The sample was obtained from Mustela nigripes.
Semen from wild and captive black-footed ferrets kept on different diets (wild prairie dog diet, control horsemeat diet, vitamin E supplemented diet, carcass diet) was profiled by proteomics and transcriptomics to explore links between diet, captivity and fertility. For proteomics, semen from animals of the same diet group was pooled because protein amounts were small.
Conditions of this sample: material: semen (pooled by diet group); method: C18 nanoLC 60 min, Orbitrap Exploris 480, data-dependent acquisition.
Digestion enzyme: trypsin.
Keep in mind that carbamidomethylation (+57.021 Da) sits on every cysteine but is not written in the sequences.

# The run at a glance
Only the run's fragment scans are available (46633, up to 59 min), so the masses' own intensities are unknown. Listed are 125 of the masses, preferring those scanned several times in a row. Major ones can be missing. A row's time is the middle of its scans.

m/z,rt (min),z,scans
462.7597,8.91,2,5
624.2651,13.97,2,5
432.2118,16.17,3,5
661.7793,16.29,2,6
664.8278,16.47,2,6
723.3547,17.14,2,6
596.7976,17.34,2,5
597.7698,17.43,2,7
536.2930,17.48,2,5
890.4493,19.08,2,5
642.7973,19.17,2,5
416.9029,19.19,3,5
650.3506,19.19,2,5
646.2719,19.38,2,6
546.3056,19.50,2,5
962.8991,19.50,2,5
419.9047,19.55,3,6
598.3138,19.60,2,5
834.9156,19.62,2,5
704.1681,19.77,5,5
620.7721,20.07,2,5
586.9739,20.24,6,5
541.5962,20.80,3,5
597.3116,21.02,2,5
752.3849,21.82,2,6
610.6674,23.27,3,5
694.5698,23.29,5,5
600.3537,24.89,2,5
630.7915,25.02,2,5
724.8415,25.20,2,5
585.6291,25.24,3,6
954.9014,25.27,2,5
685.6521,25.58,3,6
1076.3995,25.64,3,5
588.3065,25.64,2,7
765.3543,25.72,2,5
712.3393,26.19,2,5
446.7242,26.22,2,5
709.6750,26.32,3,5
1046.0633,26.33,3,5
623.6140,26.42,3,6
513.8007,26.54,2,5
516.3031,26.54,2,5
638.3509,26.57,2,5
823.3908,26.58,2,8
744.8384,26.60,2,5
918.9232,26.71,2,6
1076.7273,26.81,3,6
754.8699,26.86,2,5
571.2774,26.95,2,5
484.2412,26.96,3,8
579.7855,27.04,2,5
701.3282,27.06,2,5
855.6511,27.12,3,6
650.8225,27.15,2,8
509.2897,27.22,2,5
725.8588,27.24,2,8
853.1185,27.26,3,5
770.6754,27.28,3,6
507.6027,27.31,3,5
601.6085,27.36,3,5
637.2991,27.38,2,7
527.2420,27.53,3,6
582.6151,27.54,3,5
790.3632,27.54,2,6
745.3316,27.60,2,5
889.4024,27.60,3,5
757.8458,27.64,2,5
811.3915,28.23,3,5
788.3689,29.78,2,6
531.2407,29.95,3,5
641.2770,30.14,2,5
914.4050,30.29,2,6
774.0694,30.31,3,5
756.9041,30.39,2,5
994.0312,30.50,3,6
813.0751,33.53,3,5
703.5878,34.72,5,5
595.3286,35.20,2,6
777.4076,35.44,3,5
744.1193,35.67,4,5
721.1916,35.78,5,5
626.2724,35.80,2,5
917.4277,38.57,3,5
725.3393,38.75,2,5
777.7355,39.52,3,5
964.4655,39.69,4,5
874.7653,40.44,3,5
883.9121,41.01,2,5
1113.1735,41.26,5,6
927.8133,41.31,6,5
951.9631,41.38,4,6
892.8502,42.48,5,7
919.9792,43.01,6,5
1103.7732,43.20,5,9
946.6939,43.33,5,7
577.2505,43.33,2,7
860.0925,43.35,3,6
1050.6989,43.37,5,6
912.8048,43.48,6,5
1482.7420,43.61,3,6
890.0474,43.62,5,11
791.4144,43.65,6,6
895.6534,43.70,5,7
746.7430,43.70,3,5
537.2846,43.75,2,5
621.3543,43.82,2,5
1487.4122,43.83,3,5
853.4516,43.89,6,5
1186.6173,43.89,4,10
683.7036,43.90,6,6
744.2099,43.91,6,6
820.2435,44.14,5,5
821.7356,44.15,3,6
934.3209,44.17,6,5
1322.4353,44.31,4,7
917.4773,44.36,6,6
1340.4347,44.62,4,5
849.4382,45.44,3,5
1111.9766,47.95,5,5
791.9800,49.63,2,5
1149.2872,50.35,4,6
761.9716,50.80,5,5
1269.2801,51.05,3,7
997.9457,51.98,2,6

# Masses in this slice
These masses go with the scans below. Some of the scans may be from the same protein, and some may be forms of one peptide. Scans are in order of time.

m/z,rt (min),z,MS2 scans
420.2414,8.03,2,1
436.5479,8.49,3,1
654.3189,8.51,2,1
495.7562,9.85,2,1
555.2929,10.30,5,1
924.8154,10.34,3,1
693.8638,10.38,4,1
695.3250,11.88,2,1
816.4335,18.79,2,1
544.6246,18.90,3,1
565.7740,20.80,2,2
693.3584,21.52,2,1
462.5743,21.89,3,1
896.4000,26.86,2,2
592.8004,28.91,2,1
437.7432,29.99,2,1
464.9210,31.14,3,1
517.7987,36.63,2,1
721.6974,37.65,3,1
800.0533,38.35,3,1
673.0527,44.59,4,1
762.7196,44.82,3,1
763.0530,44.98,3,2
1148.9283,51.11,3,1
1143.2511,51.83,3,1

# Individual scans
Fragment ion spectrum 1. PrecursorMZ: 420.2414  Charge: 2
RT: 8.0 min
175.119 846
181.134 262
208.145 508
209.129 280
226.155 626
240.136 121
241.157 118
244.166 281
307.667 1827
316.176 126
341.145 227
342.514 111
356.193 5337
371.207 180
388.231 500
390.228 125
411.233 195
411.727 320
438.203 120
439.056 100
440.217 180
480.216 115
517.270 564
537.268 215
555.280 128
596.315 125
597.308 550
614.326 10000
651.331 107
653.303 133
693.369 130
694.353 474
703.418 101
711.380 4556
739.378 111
Annotated peaks: 175.119 is y1 | 208.145 is b2-H2O | 209.129 is b2-NH3 | 226.155 is b2 | 307.667 is y5²⁺ | 341.145 is int(PEN) | 356.193 is y6²⁺ | 371.207 is y3-NH3 | 388.231 is y3 | 411.233 is precursor-H2O²⁺ | 411.727 is precursor-NH3²⁺ | 440.217 is int(PENV) | 517.270 is y4 | 537.268 is int(PPENV) | 596.315 is y5-H2O | 614.326 is y5 | 693.369 is y6-H2O | 694.353 is y6-NH3 | 711.380 is y6
Putative peptide: KPPENVR
Estimated confidence: high, 99%
Protein: A-kinase anchor protein 3 isoform X1 (AKAP3, A0A8U0NL32, Mustela putorius)

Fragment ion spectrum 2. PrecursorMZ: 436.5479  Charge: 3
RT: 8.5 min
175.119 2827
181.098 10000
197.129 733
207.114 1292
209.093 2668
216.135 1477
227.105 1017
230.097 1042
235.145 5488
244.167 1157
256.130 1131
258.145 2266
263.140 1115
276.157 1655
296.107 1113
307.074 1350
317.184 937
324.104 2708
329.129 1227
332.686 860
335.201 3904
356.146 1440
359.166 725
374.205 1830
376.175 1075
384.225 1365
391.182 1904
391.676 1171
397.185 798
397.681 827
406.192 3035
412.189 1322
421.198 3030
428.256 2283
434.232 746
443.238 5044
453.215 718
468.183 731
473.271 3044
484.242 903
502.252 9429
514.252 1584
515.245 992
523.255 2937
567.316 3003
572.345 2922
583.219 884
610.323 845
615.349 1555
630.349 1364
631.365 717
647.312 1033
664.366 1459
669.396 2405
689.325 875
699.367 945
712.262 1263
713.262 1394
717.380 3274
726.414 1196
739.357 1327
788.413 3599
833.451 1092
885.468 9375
Annotated peaks: 235.145 is a2 | 256.130 is int(PAS) | 258.145 is y2-H2O | 263.140 is b2 | 276.157 is y2 | 329.129 is int(CPA) | 356.146 is int(PEE) | 384.225 is int(PASK) | 434.232 is y8-H2O²⁺ | 443.238 is y8²⁺ | 484.242 is y4-H2O | 502.252 is y4 | 514.252 is y9-H2O²⁺ | 523.255 is y9²⁺ | 610.323 is int(PASKPE) | 630.349 is y5 | 699.367 is y6-H2O | 717.380 is y6 | 788.413 is y7 | 885.468 is y8
Putative peptide: VYCPASKPEEK
Estimated confidence: high, 99%
Protein: A-kinase anchor protein 3 isoform X1 (AKAP3, A0A8U0NL32, Mustela putorius)

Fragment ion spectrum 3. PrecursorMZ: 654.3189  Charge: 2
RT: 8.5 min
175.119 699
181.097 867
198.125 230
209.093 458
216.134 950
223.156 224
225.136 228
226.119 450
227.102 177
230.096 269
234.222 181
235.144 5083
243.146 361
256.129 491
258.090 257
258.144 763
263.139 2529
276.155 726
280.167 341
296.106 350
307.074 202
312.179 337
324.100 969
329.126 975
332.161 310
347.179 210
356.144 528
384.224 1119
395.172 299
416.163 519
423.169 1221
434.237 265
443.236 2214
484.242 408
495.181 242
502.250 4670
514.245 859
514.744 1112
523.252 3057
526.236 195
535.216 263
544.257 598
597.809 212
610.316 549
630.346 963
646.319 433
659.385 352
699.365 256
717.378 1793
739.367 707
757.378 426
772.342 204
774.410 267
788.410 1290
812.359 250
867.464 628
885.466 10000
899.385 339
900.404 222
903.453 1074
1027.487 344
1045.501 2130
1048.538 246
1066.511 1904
Same neutral mass as scan 2, in a different charge state and at about the same time. Shared peaks include scan 2's y2, y4, y5, y6, y7, y8, y8²⁺ and y9²⁺.
Annotated peaks: 198.125 is int(SK-H2O) | 209.093 is int(PE-H2O) | 216.134 is int(SK) | 227.102 is int(PE) | 230.096 is int(CP-CO) | 235.144 is a2 | 256.129 is int(PAS) | 258.090 is int(CP) | 258.144 is y2-H2O | 263.139 is b2 | 276.155 is y2 | 296.106 is int(YC-CO) | 324.100 is int(YC) | 329.126 is int(CPA) | 356.144 is int(PEE) | 384.224 is int(PASK) | 395.172 is a3 | 423.169 is b3 | 443.236 is y8²⁺ | 484.242 is y4-H2O | 502.250 is y4 | 514.245 is y9-H2O²⁺ | 514.744 is y9-NH3²⁺ | 523.252 is y9²⁺ | 610.316 is int(PASKPE) | 630.346 is y5 | 699.365 is y6-H2O | 717.378 is y6 | 788.410 is y7 | 885.466 is y8 | 1027.487 is y9-H2O | 1045.501 is y9
Putative peptide: VYCPASKPEEK
Estimated confidence: high, 99%
Protein: A-kinase anchor protein 3 isoform X1 (AKAP3, A0A8U0NL32, Mustela putorius)
Apparently also in the isolation window: NKYEDEINKR, charge 2, m/z 654.83; its peaks: 175.119 is y1 | 243.146 is b2 | 659.385 is y5 | 774.410 is y6 | 903.453 is y7 | 1066.511 is y8

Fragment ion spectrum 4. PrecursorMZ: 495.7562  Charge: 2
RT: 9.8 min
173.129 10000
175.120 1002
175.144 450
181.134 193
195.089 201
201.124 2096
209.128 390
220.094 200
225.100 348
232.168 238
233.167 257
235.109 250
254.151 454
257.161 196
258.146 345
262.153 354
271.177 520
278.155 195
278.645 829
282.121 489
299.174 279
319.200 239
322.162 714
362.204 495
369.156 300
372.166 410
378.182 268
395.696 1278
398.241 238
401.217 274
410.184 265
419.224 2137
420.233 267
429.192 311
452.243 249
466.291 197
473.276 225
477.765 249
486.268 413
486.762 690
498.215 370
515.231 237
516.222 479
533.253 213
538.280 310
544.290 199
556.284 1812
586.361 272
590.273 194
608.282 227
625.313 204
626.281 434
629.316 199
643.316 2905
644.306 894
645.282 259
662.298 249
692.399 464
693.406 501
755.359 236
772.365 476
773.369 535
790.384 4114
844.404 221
Annotated peaks: 173.129 is a2 | 195.089 is int(HG) | 201.124 is b2 | 225.100 is int(SH) | 235.109 is int(FS) | 257.161 is y2-H2O | 258.146 is y2-NH3 | 278.645 is y5²⁺ | 282.121 is int(SHG) | 322.162 is y6²⁺ | 362.204 is y3 | 372.166 is int(FSH) | 395.696 is y7²⁺ | 401.217 is y4-H2O | 419.224 is y4 | 429.192 is int(FSHG) | 452.243 is y8²⁺ | 538.280 is y5-H2O | 556.284 is y5 | 625.313 is y6-H2O | 643.316 is y6 | 790.384 is y7 | 844.404 is b8
Putative peptide: SLFSHGSQK
Estimated confidence: high, 99%
Protein: A-kinase anchor protein 3 isoform X1 (AKAP3, A0A8U0NL32, Mustela putorius)

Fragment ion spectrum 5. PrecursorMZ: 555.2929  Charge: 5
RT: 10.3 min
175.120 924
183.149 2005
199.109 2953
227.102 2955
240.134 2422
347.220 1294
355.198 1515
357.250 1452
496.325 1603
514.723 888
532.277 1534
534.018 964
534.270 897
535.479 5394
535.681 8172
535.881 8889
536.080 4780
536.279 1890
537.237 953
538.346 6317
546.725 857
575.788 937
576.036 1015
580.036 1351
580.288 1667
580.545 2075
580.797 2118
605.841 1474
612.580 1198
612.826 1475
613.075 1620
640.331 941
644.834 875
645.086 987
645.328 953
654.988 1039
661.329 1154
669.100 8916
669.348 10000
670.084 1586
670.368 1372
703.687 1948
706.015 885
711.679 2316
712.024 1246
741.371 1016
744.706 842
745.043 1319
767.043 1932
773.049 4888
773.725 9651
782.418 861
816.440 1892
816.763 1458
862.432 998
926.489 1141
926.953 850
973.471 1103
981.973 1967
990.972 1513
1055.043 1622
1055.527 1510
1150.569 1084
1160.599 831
Annotated peaks: 357.250 is y3 | 535.479 is y23⁵⁺ | 535.681 is y23⁵⁺ M+1 | 535.881 is y23⁵⁺ M+2 | 536.080 is y23⁵⁺ M+3 | 605.841 is y11²⁺ | 640.331 is b11-H2O²⁺ | 703.687 is y18³⁺ | 741.371 is y19³⁺ | 744.706 is b19³⁺ | 745.043 is b19³⁺ M+1 | 773.725 is y20³⁺ | 816.440 is y21³⁺ | 981.973 is y17-H2O²⁺ | 990.972 is y17²⁺ | 1055.043 is y18²⁺
Putative peptide: VPEKPIKEECSHQSERPVTPSPIK
Estimated confidence: fairly high, 90%
Protein: A-kinase anchor protein 3 isoform X1 (AKAP3, A0A8U0NL32, Mustela putorius)

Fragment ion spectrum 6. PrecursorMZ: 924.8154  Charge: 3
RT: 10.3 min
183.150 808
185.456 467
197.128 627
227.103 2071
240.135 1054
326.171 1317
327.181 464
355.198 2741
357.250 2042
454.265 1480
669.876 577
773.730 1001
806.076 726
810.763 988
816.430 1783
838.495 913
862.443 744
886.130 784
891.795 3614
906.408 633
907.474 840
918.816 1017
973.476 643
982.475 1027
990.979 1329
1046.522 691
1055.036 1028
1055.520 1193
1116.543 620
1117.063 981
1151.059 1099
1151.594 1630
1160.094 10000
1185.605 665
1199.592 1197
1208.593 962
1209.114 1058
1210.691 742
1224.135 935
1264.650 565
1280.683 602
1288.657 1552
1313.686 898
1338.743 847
The same neutral mass as scan 5, at another charge and at about the same time. Recurring here: scan 5's y3, y17²⁺, y18²⁺ and y21³⁺.
Annotated peaks: 197.128 is b2 | 227.103 is int(PE) | 326.171 is b3 | 355.198 is int(PEK) | 357.250 is y3 | 454.265 is b4 | 669.876 is y12²⁺ | 816.430 is y21³⁺ | 838.495 is y8 | 891.795 is y23³⁺ | 918.816 is precursor-H2O³⁺ | 982.475 is y17-NH3²⁺ | 990.979 is y17²⁺ | 1046.522 is y18-NH3²⁺ | 1055.036 is y18²⁺ | 1116.543 is b19²⁺ | 1151.594 is y20-NH3²⁺ | 1160.094 is y20²⁺ | 1199.592 is b21-H2O²⁺ | 1208.593 is b21²⁺ | 1210.691 is y11 | 1224.135 is y21²⁺ | 1288.657 is y22²⁺ | 1313.686 is b23²⁺ | 1338.743 is y12
Putative peptide: VPEKPIKEECSHQSERPVTPSPIK
Estimated confidence: fairly high, 90%
Protein: A-kinase anchor protein 3 isoform X1 (AKAP3, A0A8U0NL32, Mustela putorius)

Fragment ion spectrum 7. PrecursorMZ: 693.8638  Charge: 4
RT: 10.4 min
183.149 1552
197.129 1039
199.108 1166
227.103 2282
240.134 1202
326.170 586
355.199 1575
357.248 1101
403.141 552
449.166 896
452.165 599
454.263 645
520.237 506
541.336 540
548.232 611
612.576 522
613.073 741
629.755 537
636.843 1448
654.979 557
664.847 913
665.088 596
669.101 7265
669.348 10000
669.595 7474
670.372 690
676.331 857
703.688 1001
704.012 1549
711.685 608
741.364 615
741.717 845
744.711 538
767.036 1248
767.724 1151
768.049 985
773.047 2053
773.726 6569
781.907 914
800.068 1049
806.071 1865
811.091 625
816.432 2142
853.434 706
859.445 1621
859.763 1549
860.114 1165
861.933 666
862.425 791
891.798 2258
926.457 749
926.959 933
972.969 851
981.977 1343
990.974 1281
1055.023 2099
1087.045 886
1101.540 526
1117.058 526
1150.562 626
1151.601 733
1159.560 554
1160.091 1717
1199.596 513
The same neutral mass as scan 6, at another charge and at about the same time. Shared peaks include that scan's b3, b4, y3, y17²⁺, y18²⁺, y20²⁺, y21³⁺ and y23³⁺.
Annotated peaks: 197.129 is b2 | 326.170 is b3 | 355.199 is int(PEK) | 357.248 is y3 | 454.263 is b4 | 541.336 is y5 | 612.576 is y21⁴⁺ | 669.101 is y23⁴⁺ | 669.348 is y23⁴⁺ M+1 | 669.595 is y23⁴⁺ M+2 | 703.688 is y18³⁺ | 744.711 is b19³⁺ | 773.726 is y20³⁺ | 781.907 is y14²⁺ | 806.071 is b21³⁺ | 816.432 is y21³⁺ | 853.434 is y15-NH3²⁺ | 859.445 is y22³⁺ | 861.933 is y15²⁺ | 891.798 is y23³⁺ | 926.457 is y16²⁺ | 926.959 is y16²⁺ M+1 | 981.977 is y17-H2O²⁺ | 990.974 is y17²⁺ | 1055.023 is y18²⁺ | 1160.091 is y20²⁺ | 1199.596 is b21-H2O²⁺
Putative peptide: VPEKPIKEECSHQSERPVTPSPIK
Estimated confidence: fairly high, 90%
Protein: A-kinase anchor protein 3 isoform X1 (AKAP3, A0A8U0NL32, Mustela putorius)

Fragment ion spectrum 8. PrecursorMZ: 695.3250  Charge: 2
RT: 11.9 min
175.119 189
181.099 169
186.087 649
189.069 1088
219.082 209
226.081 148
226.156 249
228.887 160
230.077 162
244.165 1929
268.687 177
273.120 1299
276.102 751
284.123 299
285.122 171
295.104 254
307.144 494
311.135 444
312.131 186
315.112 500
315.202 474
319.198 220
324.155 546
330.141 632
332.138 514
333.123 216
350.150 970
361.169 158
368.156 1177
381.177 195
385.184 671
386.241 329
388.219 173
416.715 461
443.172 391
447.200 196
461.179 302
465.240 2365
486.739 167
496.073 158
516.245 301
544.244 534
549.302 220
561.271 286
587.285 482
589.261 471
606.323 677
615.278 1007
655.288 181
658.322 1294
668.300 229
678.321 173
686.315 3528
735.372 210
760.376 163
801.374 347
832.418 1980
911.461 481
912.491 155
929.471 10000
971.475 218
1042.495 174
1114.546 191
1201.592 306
Annotated peaks: 186.087 is int(GQ) | 189.069 is b2 | 219.082 is int(MS) | 226.156 is y2-H2O | 244.165 is y2 | 273.120 is int(SGQ) | 276.102 is b3 | 284.123 is int(PEG) | 315.112 is b4-H2O | 315.202 is y3 | 324.155 is int(PPE) | 333.123 is b4 | 381.177 is int(PPEG) | 386.241 is y4 | 416.715 is y8²⁺ | 443.172 is b5-H2O | 461.179 is b5 | 465.240 is y9²⁺ | 544.244 is int(PPEGY) | 549.302 is y5 | 589.261 is int(PEGYAA) | 606.323 is y6 | 615.278 is int(PPEGYA) | 655.288 is b7 | 686.315 is precursor-H2O²⁺ | 735.372 is y7 | 832.418 is y8 | 911.461 is y9-H2O | 929.471 is y9 | 1114.546 is y11 | 1201.592 is y12
Putative peptide: GMSGQPPEGYAAPK
Estimated confidence: high, 99%
Protein: A-kinase anchor protein 3 isoform X1 (AKAP3, A0A8U0NL32, Mustela putorius)

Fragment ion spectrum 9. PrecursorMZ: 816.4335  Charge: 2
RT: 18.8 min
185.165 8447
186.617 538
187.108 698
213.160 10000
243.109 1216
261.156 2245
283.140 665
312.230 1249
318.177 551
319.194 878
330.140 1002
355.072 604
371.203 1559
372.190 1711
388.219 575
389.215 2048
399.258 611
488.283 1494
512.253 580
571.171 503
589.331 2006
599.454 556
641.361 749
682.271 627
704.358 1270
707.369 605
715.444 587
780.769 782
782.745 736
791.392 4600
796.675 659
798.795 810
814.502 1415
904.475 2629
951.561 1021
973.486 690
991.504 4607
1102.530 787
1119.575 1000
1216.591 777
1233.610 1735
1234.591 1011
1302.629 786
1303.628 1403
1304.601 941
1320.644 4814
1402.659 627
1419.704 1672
Annotated peaks: 185.165 is a2 | 187.108 is int(VS) | 213.160 is b2 | 243.109 is int(NQ) | 261.156 is y2 | 312.230 is b3 | 330.140 is int(SNQ) | 371.203 is y3-H2O | 372.190 is y3-NH3 | 389.215 is y3 | 399.258 is b4 | 488.283 is y4 | 589.331 is y5 | 641.361 is b6 | 704.358 is y6 | 791.392 is y7 | 904.475 is y8 | 973.486 is y9-H2O | 991.504 is y9 | 1102.530 is y10-NH3 | 1119.575 is y10 | 1216.591 is y11-NH3 | 1233.610 is y11 | 1302.629 is y12-H2O | 1303.628 is y12-NH3 | 1320.644 is y12 | 1419.704 is y13
Putative peptide: VIVSNQSLSDTVQNK
Estimated confidence: high, 99%
Protein: A-kinase anchor protein 3 isoform X1 (AKAP3, A0A8U0NL32, Mustela putorius)

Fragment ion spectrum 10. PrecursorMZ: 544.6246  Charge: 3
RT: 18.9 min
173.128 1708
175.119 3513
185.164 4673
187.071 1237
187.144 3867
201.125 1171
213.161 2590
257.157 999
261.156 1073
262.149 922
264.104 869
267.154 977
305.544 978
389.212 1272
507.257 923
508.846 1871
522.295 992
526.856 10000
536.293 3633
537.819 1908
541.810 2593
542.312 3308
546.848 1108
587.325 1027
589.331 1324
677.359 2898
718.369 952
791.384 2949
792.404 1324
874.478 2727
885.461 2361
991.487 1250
The same neutral mass as scan 9, in a different charge state and at about the same time. Shared peaks include that scan's b2, y2, y3, y5, y7 and y9.
Annotated peaks: 185.164 is a2 | 213.161 is b2 | 261.156 is y2 | 389.212 is y3 | 589.331 is y5 | 791.384 is y7 | 991.487 is y9
Putative peptide: VIVSNQSLSDTVQNK
Estimated confidence: fairly high, 90%
Protein: A-kinase anchor protein 3 isoform X1 (AKAP3, A0A8U0NL32, Mustela putorius)

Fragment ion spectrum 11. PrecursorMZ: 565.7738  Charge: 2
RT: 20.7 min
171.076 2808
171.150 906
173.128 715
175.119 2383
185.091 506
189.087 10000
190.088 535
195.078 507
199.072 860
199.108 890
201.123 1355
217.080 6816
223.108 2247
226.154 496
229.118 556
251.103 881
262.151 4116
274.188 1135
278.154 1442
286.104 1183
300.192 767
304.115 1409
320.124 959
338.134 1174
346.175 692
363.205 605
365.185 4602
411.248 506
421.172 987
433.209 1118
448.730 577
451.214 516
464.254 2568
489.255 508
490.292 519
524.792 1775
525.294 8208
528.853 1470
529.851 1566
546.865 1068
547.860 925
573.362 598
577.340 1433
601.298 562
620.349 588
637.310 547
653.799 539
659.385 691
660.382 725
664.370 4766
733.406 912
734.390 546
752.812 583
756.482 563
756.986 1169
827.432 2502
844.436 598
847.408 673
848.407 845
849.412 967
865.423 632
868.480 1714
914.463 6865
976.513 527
Annotated peaks: 173.128 is int(SL-CO) | 189.087 is a2 | 190.088 is a2 M+1 | 199.072 is b2-H2O | 201.123 is int(SL) | 217.080 is b2 | 223.108 is int(SY-CO) | 251.103 is int(SY) | 278.154 is y2 | 286.104 is b3-H2O | 300.192 is int(SLV) | 304.115 is b3 | 320.124 is int(SYS-H2O) | 338.134 is int(SYS) | 365.185 is y3 | 448.730 is y8-H2O²⁺ | 464.254 is y4 | 577.340 is y5 | 664.370 is y6 | 827.432 is y7 | 914.463 is y8
Putative peptide: SESYSLVSMK
Estimated confidence: high, 99%
Protein: A-kinase anchor protein 3 isoform X1 (AKAP3, A0A8U0NL32, Mustela putorius)

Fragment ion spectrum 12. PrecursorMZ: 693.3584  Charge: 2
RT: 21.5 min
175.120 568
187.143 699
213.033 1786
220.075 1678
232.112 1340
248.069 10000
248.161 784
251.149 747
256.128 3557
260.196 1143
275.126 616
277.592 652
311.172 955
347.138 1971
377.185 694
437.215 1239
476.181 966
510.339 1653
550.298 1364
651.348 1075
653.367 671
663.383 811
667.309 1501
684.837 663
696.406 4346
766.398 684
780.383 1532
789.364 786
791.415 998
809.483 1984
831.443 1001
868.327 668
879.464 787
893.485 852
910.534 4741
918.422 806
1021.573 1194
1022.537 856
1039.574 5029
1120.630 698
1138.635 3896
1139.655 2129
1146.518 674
Annotated peaks: 220.075 is a2 | 248.069 is b2 | 251.149 is int(HI) | 260.196 is y2 | 347.138 is b3 | 437.215 is int(LGEH) | 476.181 is b4 | 510.339 is y4 | 684.837 is precursor-NH3²⁺ | 696.406 is y6 | 809.483 is y7 | 910.534 is y8 | 1021.573 is y9-H2O | 1039.574 is y9 | 1120.630 is y10-H2O | 1138.635 is y10
Putative peptide: SCVETLGEHIIK
Estimated confidence: high, 99%
Protein: A-kinase anchor protein 3 isoform X1 (AKAP3, A0A8U0NL32, Mustela putorius)

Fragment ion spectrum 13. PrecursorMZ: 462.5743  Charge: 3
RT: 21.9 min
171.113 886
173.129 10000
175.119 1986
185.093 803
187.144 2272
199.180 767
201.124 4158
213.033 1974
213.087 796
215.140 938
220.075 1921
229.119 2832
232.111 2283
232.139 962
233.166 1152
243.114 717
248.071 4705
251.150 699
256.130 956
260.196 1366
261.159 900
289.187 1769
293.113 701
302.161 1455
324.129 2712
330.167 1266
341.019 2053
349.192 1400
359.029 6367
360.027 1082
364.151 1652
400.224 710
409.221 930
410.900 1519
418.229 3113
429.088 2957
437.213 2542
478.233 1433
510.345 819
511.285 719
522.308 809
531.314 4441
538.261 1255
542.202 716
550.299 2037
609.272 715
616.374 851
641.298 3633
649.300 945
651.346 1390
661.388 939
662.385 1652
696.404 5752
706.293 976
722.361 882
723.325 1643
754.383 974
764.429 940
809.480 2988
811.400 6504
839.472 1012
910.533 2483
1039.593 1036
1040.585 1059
Same neutral mass as scan 12, at another charge and at about the same time. The peaks in common include scan 12's b2, y2, y4, y6, y7, y8 and y9.
Annotated peaks: 187.144 is y3²⁺ | 220.075 is a2 | 248.071 is b2 | 260.196 is y2 | 510.345 is y4 | 511.285 is y9-H2O²⁺ | 696.404 is y6 | 809.480 is y7 | 910.533 is y8 | 1039.593 is y9
Putative peptide: SCVETLGEHIIK
Estimated confidence: high, 99%
Protein: A-kinase anchor protein 3 isoform X1 (AKAP3, A0A8U0NL32, Mustela putorius)

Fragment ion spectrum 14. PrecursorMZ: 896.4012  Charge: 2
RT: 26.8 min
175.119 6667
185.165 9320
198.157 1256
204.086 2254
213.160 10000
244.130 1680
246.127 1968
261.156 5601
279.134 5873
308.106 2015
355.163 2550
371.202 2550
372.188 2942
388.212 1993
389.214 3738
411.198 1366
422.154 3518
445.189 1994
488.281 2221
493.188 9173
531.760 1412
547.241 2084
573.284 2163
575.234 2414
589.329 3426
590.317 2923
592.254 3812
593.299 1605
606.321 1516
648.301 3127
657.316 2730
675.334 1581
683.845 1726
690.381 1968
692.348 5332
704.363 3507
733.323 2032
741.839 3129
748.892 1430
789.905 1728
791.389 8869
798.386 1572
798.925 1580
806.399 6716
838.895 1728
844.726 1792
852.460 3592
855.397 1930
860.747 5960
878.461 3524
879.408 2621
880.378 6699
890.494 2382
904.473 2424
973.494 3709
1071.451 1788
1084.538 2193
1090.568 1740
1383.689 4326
Compared with scan 9, the neutral mass is about 159.94 Da heavier. Recurring here: that scan's b2, y2, y3, y4, y5, y6, y7 and y8.
Annotated peaks: 185.165 is a2 | 213.160 is b2 | 244.130 is y2-NH3 | 261.156 is y2 | 371.202 is y3-H2O | 372.188 is y3-NH3 | 389.214 is y3 | 488.281 is y4 | 589.329 is y5 | 704.363 is y6 | 791.389 is y7 | 904.473 is y8 | 973.494 is y9-H3PO4
Putative peptide: VIVS[+79.9663]NQS[+79.9663]LSDTVQNK
Estimated confidence: high, 99%
Protein: A-kinase anchor protein 3 isoform X1 (AKAP3, A0A8U0NL32, Mustela putorius)

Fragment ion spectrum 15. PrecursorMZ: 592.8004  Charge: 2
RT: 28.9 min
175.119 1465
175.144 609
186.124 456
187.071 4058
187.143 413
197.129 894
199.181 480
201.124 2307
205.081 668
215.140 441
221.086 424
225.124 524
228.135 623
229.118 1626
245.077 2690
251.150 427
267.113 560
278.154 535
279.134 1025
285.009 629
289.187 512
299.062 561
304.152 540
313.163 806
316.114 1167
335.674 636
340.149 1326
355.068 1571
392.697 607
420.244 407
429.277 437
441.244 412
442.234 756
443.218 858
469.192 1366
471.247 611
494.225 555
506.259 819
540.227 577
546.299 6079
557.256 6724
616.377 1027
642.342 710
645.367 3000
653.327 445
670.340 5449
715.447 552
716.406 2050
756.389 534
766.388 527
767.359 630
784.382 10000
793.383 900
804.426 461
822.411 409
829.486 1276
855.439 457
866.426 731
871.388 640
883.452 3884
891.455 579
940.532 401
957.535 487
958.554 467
Annotated peaks: 175.119 is y1 | 197.129 is a2 | 225.124 is b2 | 228.135 is int(AVG) | 316.114 is int(DEA) | 340.149 is b3 | 469.192 is b4 | 540.227 is b5 | 546.299 is y5 | 645.367 is y6 | 716.406 is y7
Putative peptide: [-17.0265]-QLDEAVGNVTR
Estimated confidence: high, 99%
Protein: A-kinase anchor protein 3 isoform X1 (AKAP3, A0A8U0NL32, Mustela putorius)

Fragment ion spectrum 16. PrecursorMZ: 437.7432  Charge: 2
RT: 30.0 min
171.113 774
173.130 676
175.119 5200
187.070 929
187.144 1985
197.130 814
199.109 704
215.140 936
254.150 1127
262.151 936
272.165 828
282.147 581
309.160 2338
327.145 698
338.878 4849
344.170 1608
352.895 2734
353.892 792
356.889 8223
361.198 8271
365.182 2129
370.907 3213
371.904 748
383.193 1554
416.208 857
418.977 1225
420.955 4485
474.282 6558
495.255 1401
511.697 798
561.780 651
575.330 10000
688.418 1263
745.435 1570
Annotated peaks: 171.113 is int(GL) | 175.119 is y1 | 187.070 is b2 | 187.144 is int(LT-CO) | 197.130 is int(LT-H2O) | 215.140 is int(LT) | 282.147 is b3-H2O | 344.170 is y2-NH3 | 361.198 is y2 | 383.193 is b4-H2O | 474.282 is y3 | 575.330 is y4 | 688.418 is y5 | 745.435 is y6
Putative peptide: EGLTLWR
Estimated confidence: high, 99%
Protein: A-kinase anchor protein 3 isoform X1 (AKAP3, A0A8U0NL32, Mustela putorius)

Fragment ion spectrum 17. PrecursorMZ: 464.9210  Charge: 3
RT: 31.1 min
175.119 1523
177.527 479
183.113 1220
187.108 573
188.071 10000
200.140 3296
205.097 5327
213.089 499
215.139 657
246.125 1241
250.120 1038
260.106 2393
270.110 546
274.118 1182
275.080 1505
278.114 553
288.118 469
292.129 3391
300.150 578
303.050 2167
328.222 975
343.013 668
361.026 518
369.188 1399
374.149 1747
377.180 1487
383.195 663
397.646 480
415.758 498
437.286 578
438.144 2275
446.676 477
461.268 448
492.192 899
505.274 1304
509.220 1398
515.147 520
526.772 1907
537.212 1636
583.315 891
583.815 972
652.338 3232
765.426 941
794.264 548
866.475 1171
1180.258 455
Annotated peaks: 175.119 is y1 | 200.140 is a2 | 270.110 is int(GET-H2O) | 288.118 is int(GET) | 377.180 is y3 | 505.274 is y4 | 526.772 is y9²⁺ | 583.315 is y10²⁺ | 583.815 is y10²⁺ M+1 | 652.338 is y5 | 765.426 is y6 | 866.475 is y7
Putative peptide: NLLGETIFKSDR
Estimated confidence: high, 99%
Protein: A-kinase anchor protein 3 isoform X1 (AKAP3, A0A8U0NL32, Mustela putorius)

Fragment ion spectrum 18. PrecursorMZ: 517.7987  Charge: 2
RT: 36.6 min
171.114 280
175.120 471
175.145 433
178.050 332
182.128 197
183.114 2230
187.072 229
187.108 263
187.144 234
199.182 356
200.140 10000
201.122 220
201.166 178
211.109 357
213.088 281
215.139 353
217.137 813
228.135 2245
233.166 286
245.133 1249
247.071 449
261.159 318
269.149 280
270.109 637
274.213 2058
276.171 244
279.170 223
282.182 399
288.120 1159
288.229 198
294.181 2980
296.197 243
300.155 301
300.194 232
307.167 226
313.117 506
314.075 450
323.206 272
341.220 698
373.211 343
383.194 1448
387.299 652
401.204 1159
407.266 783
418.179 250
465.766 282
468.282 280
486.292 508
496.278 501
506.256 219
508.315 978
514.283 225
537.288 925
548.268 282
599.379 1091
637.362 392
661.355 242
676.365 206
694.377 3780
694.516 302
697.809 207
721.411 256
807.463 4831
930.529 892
Against scan 17, the neutral mass is about 358.16 Da lighter. Moved by the same mass: that scan's y5 to 294.181 (y2 here), y6 to 407.266 (y3 here), y7 to 508.315 (y4 here).
Annotated peaks: 171.114 is int(LG) | 187.072 is int(GE) | 187.144 is int(TI-CO) | 200.140 is a2 | 211.109 is b2-NH3 | 215.139 is int(TI) | 228.135 is b2 | 233.166 is int(IF-CO) | 261.159 is int(IF) | 270.109 is int(GET-H2O) | 276.171 is y2-H2O | 288.120 is int(GET) | 294.181 is y2 | 300.155 is int(LGE) | 323.206 is b3-H2O | 341.220 is b3 | 401.204 is int(LGET) | 407.266 is y3 | 508.315 is y4 | 637.362 is y5 | 676.365 is y6-H2O | 694.377 is y6 | 807.463 is y7
Putative peptide: NLLGETIFK
Estimated confidence: high, 99%
Protein: A-kinase anchor protein 3 isoform X1 (AKAP3, A0A8U0NL32, Mustela putorius)

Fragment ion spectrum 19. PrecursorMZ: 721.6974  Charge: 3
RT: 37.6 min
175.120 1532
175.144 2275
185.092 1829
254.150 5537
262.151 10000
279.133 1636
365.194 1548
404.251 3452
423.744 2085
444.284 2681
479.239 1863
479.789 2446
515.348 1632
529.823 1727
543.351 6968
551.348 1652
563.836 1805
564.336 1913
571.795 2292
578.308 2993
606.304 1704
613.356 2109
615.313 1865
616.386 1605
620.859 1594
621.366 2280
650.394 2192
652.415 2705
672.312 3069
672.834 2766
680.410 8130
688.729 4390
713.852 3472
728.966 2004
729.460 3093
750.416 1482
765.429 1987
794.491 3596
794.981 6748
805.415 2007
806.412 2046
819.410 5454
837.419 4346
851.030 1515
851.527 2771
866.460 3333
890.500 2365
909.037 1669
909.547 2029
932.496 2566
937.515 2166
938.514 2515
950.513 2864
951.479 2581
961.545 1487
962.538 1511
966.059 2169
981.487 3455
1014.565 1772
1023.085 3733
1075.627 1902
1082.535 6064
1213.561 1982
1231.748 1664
Annotated peaks: 365.194 is b3 | 404.251 is y4 | 479.239 is b4 | 578.308 is b5 | 650.394 is y6 | 765.429 is y7 | 819.410 is b8-H2O | 837.419 is b8 | 866.460 is y8 | 932.496 is b9-H2O | 950.513 is b9 | 981.487 is y9 | 1082.535 is y10 | 1213.561 is y11
Putative peptide: NLHNVTGTLMTDTDFVSAVK
Estimated confidence: high, 99%
Protein: A-kinase anchor protein 3 isoform X1 (AKAP3, A0A8U0NL32, Mustela putorius)

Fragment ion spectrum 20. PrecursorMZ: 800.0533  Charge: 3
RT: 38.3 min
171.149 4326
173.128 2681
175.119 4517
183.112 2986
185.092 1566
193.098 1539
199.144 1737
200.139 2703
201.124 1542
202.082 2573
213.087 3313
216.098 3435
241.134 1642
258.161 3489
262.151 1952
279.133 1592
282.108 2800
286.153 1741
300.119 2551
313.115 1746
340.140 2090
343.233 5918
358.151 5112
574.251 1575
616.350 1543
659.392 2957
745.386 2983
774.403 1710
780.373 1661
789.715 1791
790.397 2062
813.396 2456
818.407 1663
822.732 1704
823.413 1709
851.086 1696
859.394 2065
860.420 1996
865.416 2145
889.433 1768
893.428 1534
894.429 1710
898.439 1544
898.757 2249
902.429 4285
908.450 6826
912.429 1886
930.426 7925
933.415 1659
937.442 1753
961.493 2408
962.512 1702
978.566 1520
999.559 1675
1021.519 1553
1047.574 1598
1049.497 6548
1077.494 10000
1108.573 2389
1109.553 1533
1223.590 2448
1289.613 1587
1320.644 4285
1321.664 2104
Annotated peaks: 282.108 is int(PDS-H2O) | 300.119 is int(PDS) | 313.115 is b4-H2O | 343.233 is y3 | 574.251 is b6 | 616.350 is y5 | 745.386 is y6 | 813.396 is y14²⁺ | 859.394 is b9 | 902.429 is a10 | 908.450 is y7 | 912.429 is b10-H2O | 930.426 is b10 | 1021.519 is y8 | 1049.497 is a11 | 1077.494 is b11 | 1108.573 is y9 | 1223.590 is y10 | 1320.644 is y11
Putative peptide: SGDASRPTSAFPDSLYECLPVK as its M+1 isotope
Estimated confidence: high, 99%
Protein: A-kinase anchor protein 3 isoform X1 (AKAP3, A0A8U0NL32, Mustela putorius)

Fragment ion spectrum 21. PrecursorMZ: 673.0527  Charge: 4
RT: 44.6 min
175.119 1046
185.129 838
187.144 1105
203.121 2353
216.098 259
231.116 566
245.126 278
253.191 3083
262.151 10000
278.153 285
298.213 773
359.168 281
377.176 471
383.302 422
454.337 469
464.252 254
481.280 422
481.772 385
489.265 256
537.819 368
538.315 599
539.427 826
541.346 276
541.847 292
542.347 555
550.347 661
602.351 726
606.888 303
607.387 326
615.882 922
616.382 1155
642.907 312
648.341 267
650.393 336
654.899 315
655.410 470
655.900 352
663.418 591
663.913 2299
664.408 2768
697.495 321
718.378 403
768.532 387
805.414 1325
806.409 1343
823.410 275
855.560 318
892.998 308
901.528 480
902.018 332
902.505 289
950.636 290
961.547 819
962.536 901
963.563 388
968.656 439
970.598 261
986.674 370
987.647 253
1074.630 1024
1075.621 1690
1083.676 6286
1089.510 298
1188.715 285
Annotated peaks: nothing assigned
Putative peptide: unidentified

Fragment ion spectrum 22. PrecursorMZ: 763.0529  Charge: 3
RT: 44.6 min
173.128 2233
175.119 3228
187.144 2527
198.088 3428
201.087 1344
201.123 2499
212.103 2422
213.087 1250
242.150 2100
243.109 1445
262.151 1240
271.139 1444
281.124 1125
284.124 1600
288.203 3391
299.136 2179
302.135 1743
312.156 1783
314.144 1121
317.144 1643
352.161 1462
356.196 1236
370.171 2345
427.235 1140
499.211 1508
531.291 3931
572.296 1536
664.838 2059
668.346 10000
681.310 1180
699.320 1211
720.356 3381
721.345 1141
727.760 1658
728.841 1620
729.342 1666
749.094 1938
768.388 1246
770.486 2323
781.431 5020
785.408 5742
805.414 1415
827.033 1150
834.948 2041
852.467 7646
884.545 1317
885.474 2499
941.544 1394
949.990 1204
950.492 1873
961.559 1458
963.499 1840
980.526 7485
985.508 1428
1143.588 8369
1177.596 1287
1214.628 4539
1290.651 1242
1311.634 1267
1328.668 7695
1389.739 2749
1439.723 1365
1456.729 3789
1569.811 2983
Annotated peaks: 173.128 is int(TV-CO) | 175.119 is y1 | 198.088 is b3-H2O | 201.087 is int(AE) | 201.123 is int(TV) | 242.150 is int(LQ) | 243.109 is int(QN) | 284.124 is int(TAE-H2O) | 288.203 is y2 | 299.136 is b4-H2O | 302.135 is int(TAE) | 314.144 is int(QNA) | 317.144 is b4 | 370.171 is b5-H2O | 499.211 is b6-H2O | 531.291 is y4 | 572.296 is y9²⁺ | 664.838 is y11²⁺ | 668.346 is y5 | 720.356 is y12-NH3²⁺ | 781.431 is y6 | 785.408 is y13²⁺ | 834.948 is y14²⁺ | 852.467 is y7 | 885.474 is y15²⁺ | 949.990 is y16²⁺ | 950.492 is y16²⁺ M+1 | 963.499 is y8-NH3 | 980.526 is y8 | 985.508 is y17²⁺ | 1143.588 is y9 | 1214.628 is y10 | 1311.634 is y11-NH3 | 1328.668 is y11 | 1456.729 is y12 | 1569.811 is y13
Putative peptide: GTGTAETVLQNAYQAIHNELR as its M+1 isotope
Estimated confidence: high, 99%
Protein: A-kinase anchor protein 3 isoform X1 (AKAP3, A0A8U0NL32, Mustela putorius)

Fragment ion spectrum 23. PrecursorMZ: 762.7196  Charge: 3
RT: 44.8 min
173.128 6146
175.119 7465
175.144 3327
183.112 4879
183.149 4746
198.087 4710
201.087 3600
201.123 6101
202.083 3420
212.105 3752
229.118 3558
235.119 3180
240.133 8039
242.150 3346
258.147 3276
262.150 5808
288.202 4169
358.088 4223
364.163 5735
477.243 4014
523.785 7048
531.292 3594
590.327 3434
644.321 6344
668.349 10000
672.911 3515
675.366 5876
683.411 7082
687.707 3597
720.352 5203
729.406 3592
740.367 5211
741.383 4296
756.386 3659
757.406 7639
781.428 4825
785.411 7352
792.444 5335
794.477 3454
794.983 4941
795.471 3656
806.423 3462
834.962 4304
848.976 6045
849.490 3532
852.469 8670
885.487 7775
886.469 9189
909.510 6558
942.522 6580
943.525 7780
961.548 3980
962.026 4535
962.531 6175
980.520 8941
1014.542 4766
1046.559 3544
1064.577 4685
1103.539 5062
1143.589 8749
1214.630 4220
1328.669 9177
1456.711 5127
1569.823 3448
Annotated peaks: 175.119 is y1 | 198.087 is b3-H2O | 288.202 is y2 | 531.292 is y4 | 668.349 is y5 | 720.352 is y12-NH3²⁺ | 781.428 is y6 | 785.411 is y13²⁺ | 852.469 is y7 | 980.520 is y8 | 1143.589 is y9 | 1214.630 is y10 | 1328.669 is y11 | 1569.823 is y13
Putative peptide: GTGTAETVLQNAYQAIHNELR
Estimated confidence: high, 99%
Protein: A-kinase anchor protein 3 isoform X1 (AKAP3, A0A8U0NL32, Mustela putorius)

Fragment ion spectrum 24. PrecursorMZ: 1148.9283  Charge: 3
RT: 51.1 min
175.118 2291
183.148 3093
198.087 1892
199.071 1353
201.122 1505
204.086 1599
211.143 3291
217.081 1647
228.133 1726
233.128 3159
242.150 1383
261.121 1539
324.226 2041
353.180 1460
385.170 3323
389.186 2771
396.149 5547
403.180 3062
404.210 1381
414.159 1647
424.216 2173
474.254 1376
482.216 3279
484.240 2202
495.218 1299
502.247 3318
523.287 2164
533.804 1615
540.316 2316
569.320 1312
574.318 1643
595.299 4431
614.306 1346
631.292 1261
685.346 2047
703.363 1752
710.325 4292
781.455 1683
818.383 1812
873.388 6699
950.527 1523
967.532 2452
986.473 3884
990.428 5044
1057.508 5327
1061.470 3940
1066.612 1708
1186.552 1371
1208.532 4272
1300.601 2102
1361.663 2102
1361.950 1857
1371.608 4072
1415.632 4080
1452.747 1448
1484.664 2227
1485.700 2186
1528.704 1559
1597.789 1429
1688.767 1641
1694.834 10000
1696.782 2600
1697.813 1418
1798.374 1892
Annotated peaks: 242.150 is b2 | 324.226 is int(PIL) | 353.180 is b3-NH3 | 404.210 is y3 | 424.216 is b4-NH3 | 523.287 is b5-NH3 | 540.316 is b5 | 574.318 is y5 | 685.346 is y6-H2O | 703.363 is y6 | 781.455 is b7 | 818.383 is y7 | 950.527 is b8-NH3 | 967.532 is b8 | 990.428 is y9 | 1061.470 is y10 | 1066.612 is b9 | 1208.532 is y11 | 1371.608 is y12 | 1484.664 is y13 | 1597.789 is y14 | 1694.834 is y15
Putative peptide: QLQAVLQWVAASELNVPILYFAGDDEGIQEK
Estimated confidence: high, 99%
Protein: A-kinase anchor protein 3 isoform X1 (AKAP3, A0A8U0NL32, Mustela putorius)

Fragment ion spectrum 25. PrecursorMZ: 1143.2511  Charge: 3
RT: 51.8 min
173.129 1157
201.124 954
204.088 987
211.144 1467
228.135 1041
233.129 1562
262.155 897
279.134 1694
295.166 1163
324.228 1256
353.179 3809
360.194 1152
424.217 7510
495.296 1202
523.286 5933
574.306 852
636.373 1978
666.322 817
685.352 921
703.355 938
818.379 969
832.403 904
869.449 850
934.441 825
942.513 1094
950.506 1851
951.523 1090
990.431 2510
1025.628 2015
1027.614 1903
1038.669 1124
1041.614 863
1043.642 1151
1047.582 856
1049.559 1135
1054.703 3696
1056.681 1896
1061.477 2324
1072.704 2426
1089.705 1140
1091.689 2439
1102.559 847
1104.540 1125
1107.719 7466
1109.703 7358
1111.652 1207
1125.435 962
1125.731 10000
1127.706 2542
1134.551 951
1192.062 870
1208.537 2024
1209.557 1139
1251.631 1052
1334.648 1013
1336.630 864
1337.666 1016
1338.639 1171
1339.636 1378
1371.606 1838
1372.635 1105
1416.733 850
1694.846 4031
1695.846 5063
Relative to scan 24, this peptide measures about 17.03 Da lighter. The peaks in common include scan 24's y6, y7, y9, y10, y11, y12 and y15. Moved by the same mass: that scan's b5 to 523.286, b8 to 950.506, b9 to 1049.559.
Annotated peaks: 324.228 is int(PIL) | 353.179 is b3 | 424.217 is b4 | 523.286 is b5 | 636.373 is b6 | 685.352 is y6-H2O | 703.355 is y6 | 818.379 is y7 | 950.506 is b8 | 990.431 is y9 | 1049.559 is b9 | 1061.477 is y10 | 1208.537 is y11 | 1371.606 is y12 | 1694.846 is y15 | 1695.846 is y15 M+1
Putative peptide: [-17.0265]-QLQAVLQWVAASELNVPILYFAGDDEGIQEK
Estimated confidence: fairly high, 90%
Protein: A-kinase anchor protein 3 isoform X1 (AKAP3, A0A8U0NL32, Mustela putorius)

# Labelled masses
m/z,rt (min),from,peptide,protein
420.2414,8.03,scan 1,KPPENVR,AKAP3
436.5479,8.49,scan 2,VYCPASKPEEK,AKAP3
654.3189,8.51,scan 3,VYCPASKPEEK,AKAP3
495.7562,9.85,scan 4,SLFSHGSQK,AKAP3
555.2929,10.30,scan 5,VPEKPIKEECSHQSERPVTPSPIK,AKAP3
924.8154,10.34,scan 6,VPEKPIKEECSHQSERPVTPSPIK,AKAP3
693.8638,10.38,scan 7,VPEKPIKEECSHQSERPVTPSPIK,AKAP3
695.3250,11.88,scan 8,GMSGQPPEGYAAPK,AKAP3
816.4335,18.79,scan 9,VIVSNQSLSDTVQNK,AKAP3
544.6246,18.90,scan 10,VIVSNQSLSDTVQNK,AKAP3
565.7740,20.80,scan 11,SESYSLVSMK,AKAP3
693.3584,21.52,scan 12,SCVETLGEHIIK,AKAP3
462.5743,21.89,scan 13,SCVETLGEHIIK,AKAP3
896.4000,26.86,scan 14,VIVS[+79.9663]NQS[+79.9663]LSDTVQNK,AKAP3
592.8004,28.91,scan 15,[-17.0265]-QLDEAVGNVTR,AKAP3
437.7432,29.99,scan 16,EGLTLWR,AKAP3
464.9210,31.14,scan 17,NLLGETIFKSDR,AKAP3
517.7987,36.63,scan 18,NLLGETIFK,AKAP3
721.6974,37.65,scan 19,NLHNVTGTLMTDTDFVSAVK,AKAP3
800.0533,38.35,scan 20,SGDASRPTSAFPDSLYECLPVK as its M+1 isotope,AKAP3
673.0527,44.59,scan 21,unknown,-
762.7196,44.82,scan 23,GTGTAETVLQNAYQAIHNELR,AKAP3
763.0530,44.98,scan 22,GTGTAETVLQNAYQAIHNELR as its M+1 isotope,AKAP3
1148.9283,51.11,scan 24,QLQAVLQWVAASELNVPILYFAGDDEGIQEK,AKAP3
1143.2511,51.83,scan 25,[-17.0265]-QLQAVLQWVAASELNVPILYFAGDDEGIQEK,AKAP3

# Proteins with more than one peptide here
- Scans 1, 2, 3, 4, 5, 6, 7, 8, 9, 10, 11, 12, 13, 14, 15, 16, 17, 18, 19, 20, 22, 23, 24 and 25: 16 peptides of A-kinase anchor protein 3 isoform X1 (AKAP3, A0A8U0NL32, Mustela putorius). These scans cover residues 350-369, 371-379, 399-405, 411-420, 445-474, 612-623, 629-652, 713-815 and 845-855 of its 866 residues.